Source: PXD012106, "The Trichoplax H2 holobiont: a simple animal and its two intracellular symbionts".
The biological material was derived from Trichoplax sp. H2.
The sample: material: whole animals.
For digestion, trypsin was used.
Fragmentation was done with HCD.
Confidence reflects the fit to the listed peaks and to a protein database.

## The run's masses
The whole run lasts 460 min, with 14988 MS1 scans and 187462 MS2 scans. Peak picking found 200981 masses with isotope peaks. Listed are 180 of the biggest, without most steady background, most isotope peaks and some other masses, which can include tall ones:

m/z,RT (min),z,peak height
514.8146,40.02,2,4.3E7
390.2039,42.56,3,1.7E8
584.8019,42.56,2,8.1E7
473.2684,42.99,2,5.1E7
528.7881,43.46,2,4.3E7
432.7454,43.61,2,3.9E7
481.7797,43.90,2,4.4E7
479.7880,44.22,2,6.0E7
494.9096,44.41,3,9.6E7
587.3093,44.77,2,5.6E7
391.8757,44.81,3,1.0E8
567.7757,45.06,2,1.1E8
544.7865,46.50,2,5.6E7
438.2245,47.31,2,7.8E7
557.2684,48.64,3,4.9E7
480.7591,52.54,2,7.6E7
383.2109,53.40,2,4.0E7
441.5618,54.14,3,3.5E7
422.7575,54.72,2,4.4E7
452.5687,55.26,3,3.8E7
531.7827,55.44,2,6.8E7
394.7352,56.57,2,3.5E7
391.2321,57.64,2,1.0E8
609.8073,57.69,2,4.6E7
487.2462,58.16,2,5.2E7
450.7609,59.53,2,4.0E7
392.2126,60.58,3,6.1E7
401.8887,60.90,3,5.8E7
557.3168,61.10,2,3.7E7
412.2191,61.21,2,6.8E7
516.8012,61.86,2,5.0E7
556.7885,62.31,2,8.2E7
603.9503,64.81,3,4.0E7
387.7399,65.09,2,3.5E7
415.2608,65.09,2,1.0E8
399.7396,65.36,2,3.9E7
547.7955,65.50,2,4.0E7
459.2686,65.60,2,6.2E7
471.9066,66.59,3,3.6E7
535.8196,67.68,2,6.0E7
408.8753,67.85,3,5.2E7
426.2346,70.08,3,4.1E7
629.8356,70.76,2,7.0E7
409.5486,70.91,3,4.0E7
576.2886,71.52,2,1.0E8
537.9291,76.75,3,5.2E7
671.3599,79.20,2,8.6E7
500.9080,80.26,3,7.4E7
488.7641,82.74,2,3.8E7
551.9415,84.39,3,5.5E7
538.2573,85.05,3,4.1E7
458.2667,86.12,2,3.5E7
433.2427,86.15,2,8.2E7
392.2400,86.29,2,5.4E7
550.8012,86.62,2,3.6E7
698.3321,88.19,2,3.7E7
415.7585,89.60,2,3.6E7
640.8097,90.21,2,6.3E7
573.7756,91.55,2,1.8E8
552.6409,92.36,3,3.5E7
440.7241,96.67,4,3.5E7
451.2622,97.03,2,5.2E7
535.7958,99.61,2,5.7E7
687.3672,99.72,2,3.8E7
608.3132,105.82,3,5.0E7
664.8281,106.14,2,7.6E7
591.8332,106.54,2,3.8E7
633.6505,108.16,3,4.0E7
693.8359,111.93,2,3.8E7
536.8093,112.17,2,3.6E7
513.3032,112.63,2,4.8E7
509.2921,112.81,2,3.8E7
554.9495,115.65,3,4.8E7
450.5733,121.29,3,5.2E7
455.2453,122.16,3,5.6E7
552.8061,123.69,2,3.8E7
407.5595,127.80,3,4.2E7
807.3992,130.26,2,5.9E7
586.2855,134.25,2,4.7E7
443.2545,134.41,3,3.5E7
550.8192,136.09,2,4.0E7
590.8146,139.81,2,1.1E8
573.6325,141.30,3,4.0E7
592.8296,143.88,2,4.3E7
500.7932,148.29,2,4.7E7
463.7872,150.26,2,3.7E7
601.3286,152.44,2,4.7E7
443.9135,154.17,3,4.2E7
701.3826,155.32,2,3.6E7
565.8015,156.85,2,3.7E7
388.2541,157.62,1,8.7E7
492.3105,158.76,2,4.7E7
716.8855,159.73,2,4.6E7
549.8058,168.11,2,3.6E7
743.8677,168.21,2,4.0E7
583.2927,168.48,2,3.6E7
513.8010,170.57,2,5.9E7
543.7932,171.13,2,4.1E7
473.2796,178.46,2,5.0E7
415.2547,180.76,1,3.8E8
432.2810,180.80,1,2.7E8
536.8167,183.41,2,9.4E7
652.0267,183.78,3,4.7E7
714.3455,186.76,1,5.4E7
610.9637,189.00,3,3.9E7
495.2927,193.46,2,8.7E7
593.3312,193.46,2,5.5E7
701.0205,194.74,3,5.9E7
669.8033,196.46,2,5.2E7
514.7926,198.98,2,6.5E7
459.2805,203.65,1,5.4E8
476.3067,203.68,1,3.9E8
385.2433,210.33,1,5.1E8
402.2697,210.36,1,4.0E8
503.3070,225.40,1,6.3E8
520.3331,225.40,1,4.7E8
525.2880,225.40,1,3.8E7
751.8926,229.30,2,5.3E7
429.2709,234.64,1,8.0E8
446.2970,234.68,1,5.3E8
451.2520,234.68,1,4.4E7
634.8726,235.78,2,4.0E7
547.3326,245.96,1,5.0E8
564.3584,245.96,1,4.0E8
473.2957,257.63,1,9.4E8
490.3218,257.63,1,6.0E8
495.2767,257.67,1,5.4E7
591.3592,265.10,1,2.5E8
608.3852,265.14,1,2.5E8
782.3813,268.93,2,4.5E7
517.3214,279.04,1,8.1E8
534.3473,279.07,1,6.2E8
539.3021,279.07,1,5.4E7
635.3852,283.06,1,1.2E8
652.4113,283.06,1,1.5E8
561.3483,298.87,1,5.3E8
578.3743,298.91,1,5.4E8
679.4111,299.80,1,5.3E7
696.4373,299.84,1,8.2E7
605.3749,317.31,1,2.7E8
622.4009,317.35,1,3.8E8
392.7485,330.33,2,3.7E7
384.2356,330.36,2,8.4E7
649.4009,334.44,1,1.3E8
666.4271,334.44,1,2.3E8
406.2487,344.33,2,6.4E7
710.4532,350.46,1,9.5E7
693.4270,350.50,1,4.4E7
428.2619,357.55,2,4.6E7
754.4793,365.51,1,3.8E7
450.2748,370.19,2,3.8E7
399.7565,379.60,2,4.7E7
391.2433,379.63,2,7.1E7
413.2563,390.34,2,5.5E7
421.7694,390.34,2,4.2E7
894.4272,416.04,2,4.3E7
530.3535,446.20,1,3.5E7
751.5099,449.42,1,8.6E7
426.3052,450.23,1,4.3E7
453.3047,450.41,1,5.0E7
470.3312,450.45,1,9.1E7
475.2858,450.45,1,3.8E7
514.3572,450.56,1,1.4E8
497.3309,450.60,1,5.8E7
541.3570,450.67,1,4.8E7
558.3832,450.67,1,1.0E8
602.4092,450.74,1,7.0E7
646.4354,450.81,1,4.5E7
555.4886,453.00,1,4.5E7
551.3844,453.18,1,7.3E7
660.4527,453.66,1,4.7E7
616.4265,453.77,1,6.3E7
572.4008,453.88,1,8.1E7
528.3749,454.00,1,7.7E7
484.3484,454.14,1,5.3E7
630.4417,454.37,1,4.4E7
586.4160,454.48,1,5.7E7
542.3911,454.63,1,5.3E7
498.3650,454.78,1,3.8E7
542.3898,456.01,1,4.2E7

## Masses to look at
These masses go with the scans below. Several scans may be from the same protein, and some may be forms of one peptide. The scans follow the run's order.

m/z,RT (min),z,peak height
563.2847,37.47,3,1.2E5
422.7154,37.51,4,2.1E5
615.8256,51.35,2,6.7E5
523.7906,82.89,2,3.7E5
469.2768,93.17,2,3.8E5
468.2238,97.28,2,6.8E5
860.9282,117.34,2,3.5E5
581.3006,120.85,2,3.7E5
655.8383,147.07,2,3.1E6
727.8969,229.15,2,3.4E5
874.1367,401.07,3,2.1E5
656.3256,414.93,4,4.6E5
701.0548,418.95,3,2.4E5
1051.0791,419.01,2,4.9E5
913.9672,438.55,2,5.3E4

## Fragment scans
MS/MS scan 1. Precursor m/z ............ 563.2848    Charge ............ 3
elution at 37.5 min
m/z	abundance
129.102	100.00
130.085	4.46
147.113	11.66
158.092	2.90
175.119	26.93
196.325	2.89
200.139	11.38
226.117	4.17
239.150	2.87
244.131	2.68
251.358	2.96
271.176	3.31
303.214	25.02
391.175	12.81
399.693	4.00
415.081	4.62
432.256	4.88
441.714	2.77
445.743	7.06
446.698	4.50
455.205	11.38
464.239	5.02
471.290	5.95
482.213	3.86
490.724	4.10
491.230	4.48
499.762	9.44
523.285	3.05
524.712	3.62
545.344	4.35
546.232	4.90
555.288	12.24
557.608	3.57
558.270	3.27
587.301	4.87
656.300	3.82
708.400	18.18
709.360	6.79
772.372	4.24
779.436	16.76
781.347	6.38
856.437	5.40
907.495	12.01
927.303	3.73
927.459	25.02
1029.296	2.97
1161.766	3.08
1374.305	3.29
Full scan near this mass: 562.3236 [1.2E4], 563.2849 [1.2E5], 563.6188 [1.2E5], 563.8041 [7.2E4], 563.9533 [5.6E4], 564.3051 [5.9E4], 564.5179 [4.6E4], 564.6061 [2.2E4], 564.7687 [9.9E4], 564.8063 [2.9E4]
Labelled peaks:
158.092	y1-NH3
175.119	y1
239.150	b2-H2O
303.214	y2
391.175	b6^2
432.256	y3
445.743	y7-NH3^2
446.698	b7-NH3^2
455.205	b7^2
482.213	b8-NH3^2
490.724	b8^2
491.230	b8^2+i
545.344	y4
557.608	precursor-NH3^3
587.301	y9^2
708.400	y5
779.436	y6
781.347	b6
907.495	y7
Shortlist:
* KQEEEHQAYLEKR, probability 0.99

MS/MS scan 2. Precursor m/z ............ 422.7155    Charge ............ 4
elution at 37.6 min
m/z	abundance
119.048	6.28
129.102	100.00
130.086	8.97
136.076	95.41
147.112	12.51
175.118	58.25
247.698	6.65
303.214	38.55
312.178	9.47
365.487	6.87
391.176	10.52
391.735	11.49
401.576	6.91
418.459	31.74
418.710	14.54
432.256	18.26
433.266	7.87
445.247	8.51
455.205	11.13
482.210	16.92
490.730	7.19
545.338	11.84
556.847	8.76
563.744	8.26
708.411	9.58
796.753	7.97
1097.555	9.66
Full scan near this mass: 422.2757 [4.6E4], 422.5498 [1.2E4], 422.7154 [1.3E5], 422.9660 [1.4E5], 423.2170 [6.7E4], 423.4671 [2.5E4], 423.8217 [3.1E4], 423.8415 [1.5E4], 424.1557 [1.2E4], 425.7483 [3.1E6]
The same neutral mass as scan 1, at another charge and at about the same time. Recurring here: that scan's b6^2, b7^2, b8^2, y1, y2, y3, y4 and y5.
Labelled peaks:
136.076	immonium Y
175.118	y1
303.214	y2
391.176	b6^2
418.459	precursor-NH3^4
418.710	precursor-NH3^4+i
432.256	y3
445.247	y7-H2O^2
455.205	b7^2
482.210	b8-NH3^2
490.730	b8^2
545.338	y4
563.744	b9-NH3^2
708.411	y5
Shortlist:
* KQEEEHQAYLEKR, probability 0.99

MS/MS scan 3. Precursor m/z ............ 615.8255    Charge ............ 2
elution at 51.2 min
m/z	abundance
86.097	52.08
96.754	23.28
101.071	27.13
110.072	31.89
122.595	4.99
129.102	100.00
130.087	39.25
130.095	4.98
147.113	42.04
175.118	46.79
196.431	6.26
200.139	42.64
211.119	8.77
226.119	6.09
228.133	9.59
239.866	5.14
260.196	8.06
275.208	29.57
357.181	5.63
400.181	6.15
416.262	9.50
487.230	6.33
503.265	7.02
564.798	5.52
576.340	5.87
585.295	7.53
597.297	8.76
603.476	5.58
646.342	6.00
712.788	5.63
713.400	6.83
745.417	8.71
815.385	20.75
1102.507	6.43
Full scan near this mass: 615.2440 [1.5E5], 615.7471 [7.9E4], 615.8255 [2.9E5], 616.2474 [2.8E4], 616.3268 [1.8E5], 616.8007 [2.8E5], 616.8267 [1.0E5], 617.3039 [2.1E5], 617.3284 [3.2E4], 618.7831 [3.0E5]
Labelled peaks:
86.097	immonium L/I
101.071	immonium Q
175.118	y1
211.119	b2-NH3
357.181	b3
416.262	y3
585.295	b5
646.342	y5
745.417	y6
815.385	b7
Shortlist:
* AREEVTELQR, probability 0.99

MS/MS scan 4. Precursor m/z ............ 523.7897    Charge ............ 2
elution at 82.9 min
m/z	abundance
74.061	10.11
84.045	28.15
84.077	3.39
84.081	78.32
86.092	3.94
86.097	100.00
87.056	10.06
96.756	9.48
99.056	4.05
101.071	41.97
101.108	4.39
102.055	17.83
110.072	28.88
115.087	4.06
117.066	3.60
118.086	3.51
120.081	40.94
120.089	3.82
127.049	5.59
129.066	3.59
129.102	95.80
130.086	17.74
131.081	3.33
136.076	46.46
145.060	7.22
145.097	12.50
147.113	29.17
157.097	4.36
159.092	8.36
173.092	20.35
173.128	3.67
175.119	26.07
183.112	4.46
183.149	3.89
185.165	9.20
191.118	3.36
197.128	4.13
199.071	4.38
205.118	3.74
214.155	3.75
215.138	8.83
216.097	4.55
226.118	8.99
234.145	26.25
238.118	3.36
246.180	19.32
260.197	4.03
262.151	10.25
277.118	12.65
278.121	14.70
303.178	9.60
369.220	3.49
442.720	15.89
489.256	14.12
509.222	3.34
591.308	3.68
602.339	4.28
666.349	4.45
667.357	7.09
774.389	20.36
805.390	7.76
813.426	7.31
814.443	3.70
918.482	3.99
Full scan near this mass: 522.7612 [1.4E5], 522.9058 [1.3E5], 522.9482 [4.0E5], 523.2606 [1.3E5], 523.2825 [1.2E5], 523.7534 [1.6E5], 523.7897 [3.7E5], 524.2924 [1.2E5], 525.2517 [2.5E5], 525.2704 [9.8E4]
Labelled peaks:
84.045	immonium E-H2O
84.081	immonium K-NH3
86.097	immonium L/I
101.108	a1
102.055	immonium E
129.102	y1-H2O
130.086	y1-NH3
147.113	y1
234.145	y2
805.390	y7
813.426	b7
918.482	y8
Shortlist:
* KLEDVLDSK, probability 0.95

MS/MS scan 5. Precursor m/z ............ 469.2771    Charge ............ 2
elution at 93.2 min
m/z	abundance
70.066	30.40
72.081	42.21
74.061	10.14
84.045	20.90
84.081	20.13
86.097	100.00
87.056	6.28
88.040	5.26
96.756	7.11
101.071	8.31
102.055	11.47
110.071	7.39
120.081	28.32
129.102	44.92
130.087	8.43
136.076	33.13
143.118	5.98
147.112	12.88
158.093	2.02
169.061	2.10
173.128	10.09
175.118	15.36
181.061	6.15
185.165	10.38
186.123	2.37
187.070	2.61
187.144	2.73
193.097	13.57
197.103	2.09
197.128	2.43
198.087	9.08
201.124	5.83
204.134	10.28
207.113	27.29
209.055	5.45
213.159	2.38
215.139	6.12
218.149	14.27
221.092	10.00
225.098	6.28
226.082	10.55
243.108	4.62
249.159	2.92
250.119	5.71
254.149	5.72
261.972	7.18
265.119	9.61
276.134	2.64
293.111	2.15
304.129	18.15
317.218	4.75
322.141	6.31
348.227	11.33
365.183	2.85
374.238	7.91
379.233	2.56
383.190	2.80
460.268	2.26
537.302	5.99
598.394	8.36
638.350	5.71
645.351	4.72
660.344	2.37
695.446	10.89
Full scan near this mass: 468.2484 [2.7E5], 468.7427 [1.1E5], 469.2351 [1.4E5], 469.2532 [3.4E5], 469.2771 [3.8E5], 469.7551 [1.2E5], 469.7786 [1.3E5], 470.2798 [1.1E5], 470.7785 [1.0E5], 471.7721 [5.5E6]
Labelled peaks:
70.066	immonium P
84.045	immonium Q-NH3
84.081	immonium K-NH3
86.097	immonium L/I
87.056	immonium N
101.071	a1
129.102	y1-H2O
130.087	y1-NH3
147.112	y1
186.123	y2-H2O
204.134	y2
225.098	b2-H2O
226.082	b2-NH3
243.108	b2
317.218	y3
348.227	y7^2
379.233	PPAL internal
460.268	precursor-H2O^2
598.394	y6
695.446	y7
Shortlist:
* QNPPALLGK, probability 0.99

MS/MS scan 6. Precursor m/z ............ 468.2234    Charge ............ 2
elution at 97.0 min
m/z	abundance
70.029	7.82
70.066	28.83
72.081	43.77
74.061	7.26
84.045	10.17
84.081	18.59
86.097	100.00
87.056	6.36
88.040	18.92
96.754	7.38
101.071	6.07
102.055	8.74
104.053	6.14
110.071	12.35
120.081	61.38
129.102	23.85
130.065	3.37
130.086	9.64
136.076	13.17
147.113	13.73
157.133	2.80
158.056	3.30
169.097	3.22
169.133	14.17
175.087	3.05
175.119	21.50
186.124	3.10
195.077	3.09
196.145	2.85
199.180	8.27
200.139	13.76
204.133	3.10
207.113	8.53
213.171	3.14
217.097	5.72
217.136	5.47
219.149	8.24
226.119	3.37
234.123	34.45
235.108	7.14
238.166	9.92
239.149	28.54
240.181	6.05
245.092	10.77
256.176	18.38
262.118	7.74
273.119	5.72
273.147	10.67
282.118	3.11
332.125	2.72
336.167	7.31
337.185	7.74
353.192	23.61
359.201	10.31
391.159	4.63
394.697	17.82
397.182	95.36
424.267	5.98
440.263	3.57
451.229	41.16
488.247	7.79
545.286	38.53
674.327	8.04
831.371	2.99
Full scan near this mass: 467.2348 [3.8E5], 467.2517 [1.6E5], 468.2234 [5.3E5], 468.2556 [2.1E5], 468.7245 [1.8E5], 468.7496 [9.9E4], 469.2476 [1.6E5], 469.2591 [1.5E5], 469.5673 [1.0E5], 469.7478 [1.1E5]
Labelled peaks:
70.066	immonium P
84.045	immonium E-H2O
86.097	immonium L/I
87.056	a1
102.055	immonium E
120.081	immonium F
175.119	y1
234.123	a2
245.092	b2-NH3
262.118	b2
273.147	y4^2
391.159	b3
545.286	y4
674.327	y5
Shortlist:
* NFEPC(cam)IR, probability 0.90

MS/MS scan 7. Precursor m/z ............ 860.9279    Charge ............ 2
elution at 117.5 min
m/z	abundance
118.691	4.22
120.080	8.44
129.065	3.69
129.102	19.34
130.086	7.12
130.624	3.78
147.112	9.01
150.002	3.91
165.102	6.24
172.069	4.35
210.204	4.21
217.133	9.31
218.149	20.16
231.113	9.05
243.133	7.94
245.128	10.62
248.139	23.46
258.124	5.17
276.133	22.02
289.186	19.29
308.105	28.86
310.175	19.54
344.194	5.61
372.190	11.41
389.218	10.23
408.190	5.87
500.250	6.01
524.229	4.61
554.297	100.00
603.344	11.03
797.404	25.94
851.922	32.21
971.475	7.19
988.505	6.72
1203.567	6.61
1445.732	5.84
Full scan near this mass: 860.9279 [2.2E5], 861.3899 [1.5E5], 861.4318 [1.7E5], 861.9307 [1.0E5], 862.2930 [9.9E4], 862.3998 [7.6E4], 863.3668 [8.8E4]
Labelled peaks:
120.080	immonium F
129.102	y1-H2O
130.086	y1-NH3
147.112	y1
218.149	y2
243.133	LE internal
248.139	a2
258.124	b2-H2O
276.133	b2
289.186	y3
372.190	b3-NH3
389.218	b3
500.250	b4-H2O
603.344	y6
851.922	precursor-H2O^2
971.475	y9-NH3
988.505	y9
1445.732	y13
Shortlist:
* QFLESQQEQSNLAAK, probability 0.99

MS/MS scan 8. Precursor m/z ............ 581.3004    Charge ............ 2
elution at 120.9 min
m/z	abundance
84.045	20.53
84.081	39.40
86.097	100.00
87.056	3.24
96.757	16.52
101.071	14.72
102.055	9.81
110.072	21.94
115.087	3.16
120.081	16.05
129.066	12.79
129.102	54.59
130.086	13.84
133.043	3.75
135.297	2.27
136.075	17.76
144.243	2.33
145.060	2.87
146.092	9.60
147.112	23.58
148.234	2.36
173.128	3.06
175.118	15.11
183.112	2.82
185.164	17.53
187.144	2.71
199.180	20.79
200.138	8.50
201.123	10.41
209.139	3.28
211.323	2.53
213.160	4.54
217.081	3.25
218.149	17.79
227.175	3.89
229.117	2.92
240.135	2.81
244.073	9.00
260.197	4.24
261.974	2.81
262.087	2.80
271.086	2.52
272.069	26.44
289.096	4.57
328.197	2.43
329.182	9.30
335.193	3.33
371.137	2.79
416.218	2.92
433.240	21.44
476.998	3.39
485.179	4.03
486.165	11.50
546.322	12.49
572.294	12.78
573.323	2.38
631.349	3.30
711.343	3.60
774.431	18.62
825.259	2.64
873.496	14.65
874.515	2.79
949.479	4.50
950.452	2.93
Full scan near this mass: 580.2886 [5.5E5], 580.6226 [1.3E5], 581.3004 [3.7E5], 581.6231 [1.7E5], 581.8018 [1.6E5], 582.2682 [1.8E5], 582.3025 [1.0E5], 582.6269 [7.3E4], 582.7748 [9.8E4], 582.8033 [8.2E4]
Labelled peaks:
84.045	immonium Q-NH3
84.081	immonium K-NH3
86.097	immonium L/I
101.071	a1
129.102	y1-H2O
130.086	y1-NH3
133.043	immonium C(cam)
147.112	y1
199.180	LL-CO internal
200.138	y2-H2O
201.123	y2-NH3
218.149	y2
227.175	LL internal
229.117	DL internal
271.086	b2-H2O
272.069	b2-NH3
289.096	b2
328.197	y3-H2O
329.182	y3-NH3
371.137	b3-NH3
433.240	y4
485.179	b4-H2O
486.165	b4-NH3
546.322	y5
572.294	precursor-H2O^2
711.343	b6-H2O
774.431	y7
873.496	y8
Shortlist:
* QC(cam)VDLLSQAK, probability 0.99

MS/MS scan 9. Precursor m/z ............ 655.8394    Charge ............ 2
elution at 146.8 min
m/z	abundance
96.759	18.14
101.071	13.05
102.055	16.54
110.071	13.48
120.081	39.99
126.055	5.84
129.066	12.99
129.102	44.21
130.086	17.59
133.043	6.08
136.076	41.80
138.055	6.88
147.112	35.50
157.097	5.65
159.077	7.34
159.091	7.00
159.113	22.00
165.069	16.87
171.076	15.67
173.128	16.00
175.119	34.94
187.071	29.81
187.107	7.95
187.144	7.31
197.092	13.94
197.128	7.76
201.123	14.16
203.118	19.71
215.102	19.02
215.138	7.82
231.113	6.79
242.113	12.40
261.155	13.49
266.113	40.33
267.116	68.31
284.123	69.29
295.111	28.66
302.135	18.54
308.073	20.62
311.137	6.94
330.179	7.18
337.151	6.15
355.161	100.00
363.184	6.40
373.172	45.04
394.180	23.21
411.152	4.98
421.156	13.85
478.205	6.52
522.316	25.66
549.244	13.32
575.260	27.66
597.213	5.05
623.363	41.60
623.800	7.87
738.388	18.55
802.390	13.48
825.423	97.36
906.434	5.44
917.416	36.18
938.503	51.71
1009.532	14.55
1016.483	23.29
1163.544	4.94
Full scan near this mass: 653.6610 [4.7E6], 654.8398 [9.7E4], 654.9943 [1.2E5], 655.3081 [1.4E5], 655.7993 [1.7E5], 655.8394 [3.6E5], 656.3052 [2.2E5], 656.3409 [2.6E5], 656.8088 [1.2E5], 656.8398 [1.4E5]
Labelled peaks:
110.071	immonium H
159.077	SA internal
173.128	IS-CO internal
175.119	y1
187.107	a2
197.092	b2-H2O
201.123	IS internal
215.102	b2
284.123	b3-H2O
302.135	b3
355.161	b4-H2O
373.172	b4
522.316	y4
623.363	y5
738.388	y6
825.423	y7
938.503	y8
1009.532	y9
Shortlist:
* (ac)-ATSAISDTPHLR, probability 0.99
Likely interfering peptide: M(ox)FVDLNPDSEK, 2+, precursor 655.80. Ions: y1 147.112, b2 295.111, b3 394.180, y7 802.390, y8 917.416, y9 1016.483

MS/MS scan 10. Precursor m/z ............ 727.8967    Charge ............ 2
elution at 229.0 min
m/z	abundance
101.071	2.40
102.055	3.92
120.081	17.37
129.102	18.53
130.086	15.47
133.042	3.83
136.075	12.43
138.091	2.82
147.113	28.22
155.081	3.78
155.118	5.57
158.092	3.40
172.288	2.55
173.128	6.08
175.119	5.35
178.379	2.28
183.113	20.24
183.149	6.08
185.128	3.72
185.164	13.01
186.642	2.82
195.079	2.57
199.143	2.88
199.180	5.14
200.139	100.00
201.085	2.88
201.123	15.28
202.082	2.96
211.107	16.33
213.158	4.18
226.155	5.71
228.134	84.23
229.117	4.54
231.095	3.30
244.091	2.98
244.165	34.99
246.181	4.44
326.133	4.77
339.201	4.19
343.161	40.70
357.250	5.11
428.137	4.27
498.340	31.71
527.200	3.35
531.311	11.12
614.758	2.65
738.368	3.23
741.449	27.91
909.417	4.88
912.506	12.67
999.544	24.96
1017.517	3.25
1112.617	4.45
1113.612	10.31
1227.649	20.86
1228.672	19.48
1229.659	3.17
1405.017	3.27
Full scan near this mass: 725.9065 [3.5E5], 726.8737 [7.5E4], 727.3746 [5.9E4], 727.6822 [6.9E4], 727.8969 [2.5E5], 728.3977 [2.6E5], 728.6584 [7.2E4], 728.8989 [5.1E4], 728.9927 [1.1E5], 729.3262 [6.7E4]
Labelled peaks:
129.102	y1-H2O
130.086	y1-NH3
147.113	y1
173.128	LS-CO internal
183.113	LS-H2O internal
200.139	a2
201.123	LS internal
211.107	b2-NH3
226.155	y2-H2O
228.134	b2
229.117	LD internal
244.165	y2
326.133	b3-NH3
343.161	b3
357.250	y3
531.311	y5
741.449	y7
912.506	y9
999.544	y10
1227.649	y12
Shortlist:
* NLDLSGNPISSLPK, probability 0.99

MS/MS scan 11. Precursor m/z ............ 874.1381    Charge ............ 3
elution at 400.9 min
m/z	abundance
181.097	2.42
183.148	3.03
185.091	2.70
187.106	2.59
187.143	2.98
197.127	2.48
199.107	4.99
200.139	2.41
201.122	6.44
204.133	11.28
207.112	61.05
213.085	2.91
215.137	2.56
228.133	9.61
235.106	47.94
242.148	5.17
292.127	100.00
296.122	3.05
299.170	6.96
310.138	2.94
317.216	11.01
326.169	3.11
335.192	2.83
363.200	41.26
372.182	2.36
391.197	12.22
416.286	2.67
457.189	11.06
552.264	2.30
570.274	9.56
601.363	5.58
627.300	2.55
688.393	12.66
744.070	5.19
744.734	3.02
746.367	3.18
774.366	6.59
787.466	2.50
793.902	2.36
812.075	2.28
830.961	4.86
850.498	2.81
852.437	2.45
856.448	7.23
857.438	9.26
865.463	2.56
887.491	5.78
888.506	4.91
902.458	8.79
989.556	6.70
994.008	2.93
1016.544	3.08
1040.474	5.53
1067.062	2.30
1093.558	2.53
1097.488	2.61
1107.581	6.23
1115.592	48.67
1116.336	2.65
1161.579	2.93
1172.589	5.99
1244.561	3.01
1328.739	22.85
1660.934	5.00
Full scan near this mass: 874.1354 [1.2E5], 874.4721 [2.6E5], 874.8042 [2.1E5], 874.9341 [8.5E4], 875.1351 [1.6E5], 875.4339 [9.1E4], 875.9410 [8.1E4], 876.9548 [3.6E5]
Labelled peaks:
181.097	PT-H2O internal
187.106	y2-NH3
197.127	VP internal
199.107	PT internal
200.139	QV-CO internal
201.122	TV internal
204.133	y2
207.112	a2
228.133	QV internal
235.106	b2
292.127	b3
317.216	y3
363.200	a4
372.182	VSGQ internal
391.197	b4
416.286	y4
457.189	PTEE internal
570.274	PTEEL internal
601.363	y6
688.393	y7
787.466	y8
830.961	y16^2
888.506	y9
989.556	y10
1016.544	y19^2
1067.062	y20^2
1115.592	y21^2
1328.739	y13
Shortlist:
* SFGVPTEELGFKPLETTVSGQVLGK, probability 0.99

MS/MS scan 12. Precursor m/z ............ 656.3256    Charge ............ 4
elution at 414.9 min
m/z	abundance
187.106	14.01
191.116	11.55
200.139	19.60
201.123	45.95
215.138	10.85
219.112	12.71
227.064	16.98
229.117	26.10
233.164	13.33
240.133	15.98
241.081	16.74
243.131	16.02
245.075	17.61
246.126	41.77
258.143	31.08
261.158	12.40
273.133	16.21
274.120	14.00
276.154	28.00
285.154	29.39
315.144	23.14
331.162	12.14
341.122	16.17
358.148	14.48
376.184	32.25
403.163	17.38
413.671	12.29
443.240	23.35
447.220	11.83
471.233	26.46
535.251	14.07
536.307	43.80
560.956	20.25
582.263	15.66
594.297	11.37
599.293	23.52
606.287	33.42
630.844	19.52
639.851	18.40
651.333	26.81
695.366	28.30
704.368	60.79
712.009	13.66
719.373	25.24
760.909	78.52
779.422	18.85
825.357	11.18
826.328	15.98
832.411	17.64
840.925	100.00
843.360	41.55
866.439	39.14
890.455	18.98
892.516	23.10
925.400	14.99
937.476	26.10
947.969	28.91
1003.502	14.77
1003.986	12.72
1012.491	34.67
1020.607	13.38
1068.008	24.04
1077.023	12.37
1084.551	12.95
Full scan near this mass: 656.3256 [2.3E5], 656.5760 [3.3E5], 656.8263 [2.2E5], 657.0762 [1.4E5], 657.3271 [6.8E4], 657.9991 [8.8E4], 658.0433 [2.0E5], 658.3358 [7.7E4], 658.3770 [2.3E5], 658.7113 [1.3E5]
Labelled peaks:
215.138	LE-CO internal
227.064	ED-H2O internal
233.164	FL-CO internal
243.131	LE internal
245.075	ED internal
246.126	C(cam)L-CO internal
258.143	y2-H2O
261.158	FL internal
274.120	C(cam)L internal
276.154	y2
285.154	b3
315.144	WQ internal
358.148	GNW internal
376.184	DFL internal
403.163	C(cam)LE internal
443.240	a4
471.233	b4
536.307	y4
560.956	y13^3
582.263	b5-NH3
599.293	b5
630.844	y10-H2O^2
639.851	y10^2
651.333	y5
695.366	y11-H2O^2
704.368	y11^2
760.909	y12^2
779.422	y6
825.357	b7-H2O
826.328	b7-NH3
832.411	y13-NH3^2
840.925	y13^2
843.360	b7
890.455	y14^2
892.516	y7
925.400	b8-NH3
947.969	y15^2
1003.502	y16-H2O^2
1003.986	y16-NH3^2
1012.491	y16^2
1020.607	y8
1068.008	y17-NH3^2
Shortlist:
* IGNWQEDVC(cam)LEEEKLKDFLEK, probability 0.99

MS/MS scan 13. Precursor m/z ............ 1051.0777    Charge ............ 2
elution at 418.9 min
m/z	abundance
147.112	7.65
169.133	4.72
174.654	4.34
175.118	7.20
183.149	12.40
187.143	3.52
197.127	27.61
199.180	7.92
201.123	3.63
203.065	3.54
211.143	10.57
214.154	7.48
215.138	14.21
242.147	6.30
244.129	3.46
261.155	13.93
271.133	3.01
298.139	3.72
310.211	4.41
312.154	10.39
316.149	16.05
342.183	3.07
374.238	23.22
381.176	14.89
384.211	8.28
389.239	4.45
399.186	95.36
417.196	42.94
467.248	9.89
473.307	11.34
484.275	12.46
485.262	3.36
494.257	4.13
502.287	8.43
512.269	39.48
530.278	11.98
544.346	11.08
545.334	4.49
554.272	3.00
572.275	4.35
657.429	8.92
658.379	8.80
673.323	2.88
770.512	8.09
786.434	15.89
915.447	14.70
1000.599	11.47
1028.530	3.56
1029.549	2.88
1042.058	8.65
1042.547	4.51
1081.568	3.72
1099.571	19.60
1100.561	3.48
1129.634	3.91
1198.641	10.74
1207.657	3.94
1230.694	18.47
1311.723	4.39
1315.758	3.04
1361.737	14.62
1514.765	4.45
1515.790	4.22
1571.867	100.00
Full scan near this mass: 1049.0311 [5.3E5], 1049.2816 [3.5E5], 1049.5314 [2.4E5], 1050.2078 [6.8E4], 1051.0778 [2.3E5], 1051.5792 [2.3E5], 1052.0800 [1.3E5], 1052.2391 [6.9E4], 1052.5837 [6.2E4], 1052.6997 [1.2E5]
Labelled peaks:
147.112	y1
183.149	LP-CO internal
187.143	LT-CO internal
197.127	LT-H2O internal
203.065	b2
211.143	LP internal
215.138	LT internal
244.129	y2-NH3
261.155	y2
298.139	b3-H2O
316.149	b3
342.183	PLM internal
374.238	y3
399.186	b4-H2O
417.196	b4
473.307	y4
502.287	a5
512.269	b5-H2O
530.278	b5
544.346	y5
572.275	PLMTE internal
657.429	y6
673.323	PLMTET internal
770.512	y7
786.434	y14^2
1000.599	y9
1042.058	precursor-H2O^2
1042.547	precursor-NH3^2
1129.634	y10
1230.694	y11
1361.737	y12
1571.867	y14
Shortlist:
* SDLTLPLMTETEILAVINK, probability 0.99

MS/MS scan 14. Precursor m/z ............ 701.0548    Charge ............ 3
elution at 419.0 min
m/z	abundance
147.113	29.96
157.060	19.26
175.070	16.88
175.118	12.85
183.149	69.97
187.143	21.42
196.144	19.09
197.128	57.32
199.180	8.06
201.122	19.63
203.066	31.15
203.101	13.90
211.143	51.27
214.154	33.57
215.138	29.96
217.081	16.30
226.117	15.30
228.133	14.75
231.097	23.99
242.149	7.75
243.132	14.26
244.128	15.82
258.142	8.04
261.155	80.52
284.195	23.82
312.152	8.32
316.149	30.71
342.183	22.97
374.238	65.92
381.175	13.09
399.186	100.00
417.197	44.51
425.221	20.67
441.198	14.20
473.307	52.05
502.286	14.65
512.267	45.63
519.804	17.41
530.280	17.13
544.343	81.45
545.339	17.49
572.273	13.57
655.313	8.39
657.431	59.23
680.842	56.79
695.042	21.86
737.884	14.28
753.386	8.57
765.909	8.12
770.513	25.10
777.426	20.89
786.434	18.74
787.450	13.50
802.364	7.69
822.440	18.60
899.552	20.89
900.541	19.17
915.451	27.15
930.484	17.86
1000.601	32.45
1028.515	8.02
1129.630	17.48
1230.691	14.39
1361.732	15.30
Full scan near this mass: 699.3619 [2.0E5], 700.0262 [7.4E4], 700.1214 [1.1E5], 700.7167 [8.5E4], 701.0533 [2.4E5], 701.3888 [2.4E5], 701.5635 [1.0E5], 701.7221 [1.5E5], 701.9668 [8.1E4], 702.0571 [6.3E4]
Same neutral mass as scan 13, in a different charge state and at about the same time. Shared peaks include that scan's y4, y5, y6, y7, y9, y11, y12 and y14^2.
Labelled peaks:
147.113	y1
175.070	a2
183.149	LP-CO internal
187.143	LT-CO internal
197.128	LT-H2O internal
203.066	b2
203.101	TE-CO internal
211.143	LP internal
215.138	LT internal
228.133	IN internal
231.097	TE internal
243.132	EI internal
244.128	y2-NH3
261.155	y2
284.195	LAV internal
316.149	b3
342.183	PLM internal
374.238	y3
399.186	b4-H2O
417.197	b4
473.307	y4
502.286	a5
512.267	b5-H2O
530.280	b5
544.343	y5
572.273	PLMTE internal
657.431	y6
695.042	precursor-H2O^3
770.513	y7
777.426	y14-H2O^2
786.434	y14^2
899.552	y8
1000.601	y9
1230.691	y11
1361.732	y12
Shortlist:
* SDLTLPLMTETEILAVINK, probability 0.99

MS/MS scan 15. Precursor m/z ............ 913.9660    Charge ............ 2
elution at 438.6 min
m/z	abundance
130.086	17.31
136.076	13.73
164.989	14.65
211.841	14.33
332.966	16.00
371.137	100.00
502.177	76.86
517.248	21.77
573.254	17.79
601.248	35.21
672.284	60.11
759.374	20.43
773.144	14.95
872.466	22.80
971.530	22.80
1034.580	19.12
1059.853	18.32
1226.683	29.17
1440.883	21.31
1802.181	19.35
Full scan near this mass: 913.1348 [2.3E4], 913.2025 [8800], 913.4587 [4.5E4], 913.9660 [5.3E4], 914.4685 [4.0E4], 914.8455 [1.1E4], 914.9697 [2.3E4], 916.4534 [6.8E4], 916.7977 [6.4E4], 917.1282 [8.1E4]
Labelled peaks:
371.137	b4
502.177	b5
517.248	y4
573.254	a6
601.248	b6
672.284	b7
759.374	y6
872.466	y7
971.530	y8
1226.683	y11
Shortlist:
* C(pyrocam)VGAMVALAVLELNNNR, probability 0.70

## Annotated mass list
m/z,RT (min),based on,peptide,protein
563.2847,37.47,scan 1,KQEEEHQAYLEKR,Uncharacterized protein (B3RJA4)
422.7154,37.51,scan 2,KQEEEHQAYLEKR,Uncharacterized protein (B3RJA4)
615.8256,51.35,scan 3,AREEVTELQR,Dynein regulatory complex subunit 4 (B3RVB6)
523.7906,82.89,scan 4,KLEDVLDSK,Dynein regulatory complex subunit 4 (B3RVB6)
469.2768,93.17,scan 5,QNPPALLGK,Uncharacterized protein (B3RJA4)
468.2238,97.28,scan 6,NFEPC(cam)IR,Cilia- and flagella-associated protein 161 (B3RSA7)
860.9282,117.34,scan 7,QFLESQQEQSNLAAK,RING-type domain-containing protein (B3RP37)
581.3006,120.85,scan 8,QC(cam)VDLLSQAK,Uncharacterized protein (B3RJA4)
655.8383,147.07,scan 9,(ac)-ATSAISDTPHLR,Galactose-1-phosphate uridylyltransferase (B3S7Z6)
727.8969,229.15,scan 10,NLDLSGNPISSLPK,RING-type domain-containing protein (B3RP37)
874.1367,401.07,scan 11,SFGVPTEELGFKPLETTVSGQVLGK,Dynein regulatory complex subunit 4 (B3RVB6)
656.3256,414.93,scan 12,IGNWQEDVC(cam)LEEEKLKDFLEK,Cilia- and flagella-associated protein 161 (B3RSA7)
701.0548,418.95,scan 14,SDLTLPLMTETEILAVINK,Galactose-1-phosphate uridylyltransferase (B3S7Z6)
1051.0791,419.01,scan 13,SDLTLPLMTETEILAVINK,Galactose-1-phosphate uridylyltransferase (B3S7Z6)
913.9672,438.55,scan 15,C(pyrocam)VGAMVALAVLELNNNR (uncertain),"Uncharacterized protein (B3RJA4), if the peptide is right"

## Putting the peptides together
- Scans 1, 2, 5 and 8: 3 peptides of Uncharacterized protein (TRIADDRAFT_19990, B3RJA4, Trichoplax adhaerens). These scans cover residues 162-170, 819-828 and 847-859 of its 911 residues. Scan 15 may belong here too.
- Scans 3, 4 and 11: 3 peptides of Dynein regulatory complex subunit 4 (TRIADDRAFT_24206, B3RVB6, Trichoplax adhaerens). These scans cover residues 282-291, 401-409 and 440-464 of its 474 residues.
- Scans 6 and 12: 2 peptides of Cilia- and flagella-associated protein 161 (TRIADDRAFT_54530, B3RSA7, Trichoplax adhaerens). These scans cover residues 12-32 and 108-114 of its 264 residues.
- Scans 7 and 10: 2 peptides of RING-type domain-containing protein (TRIADDRAFT_53391, B3RP37, Trichoplax adhaerens). These scans cover residues 154-167 and 246-260 of its 648 residues.
- Scans 9, 13 and 14: 2 peptides of Galactose-1-phosphate uridylyltransferase (TRIADDRAFT_30823, B3S7Z6, Trichoplax adhaerens). These scans cover residues 2-13 and 111-129 of its 345 residues.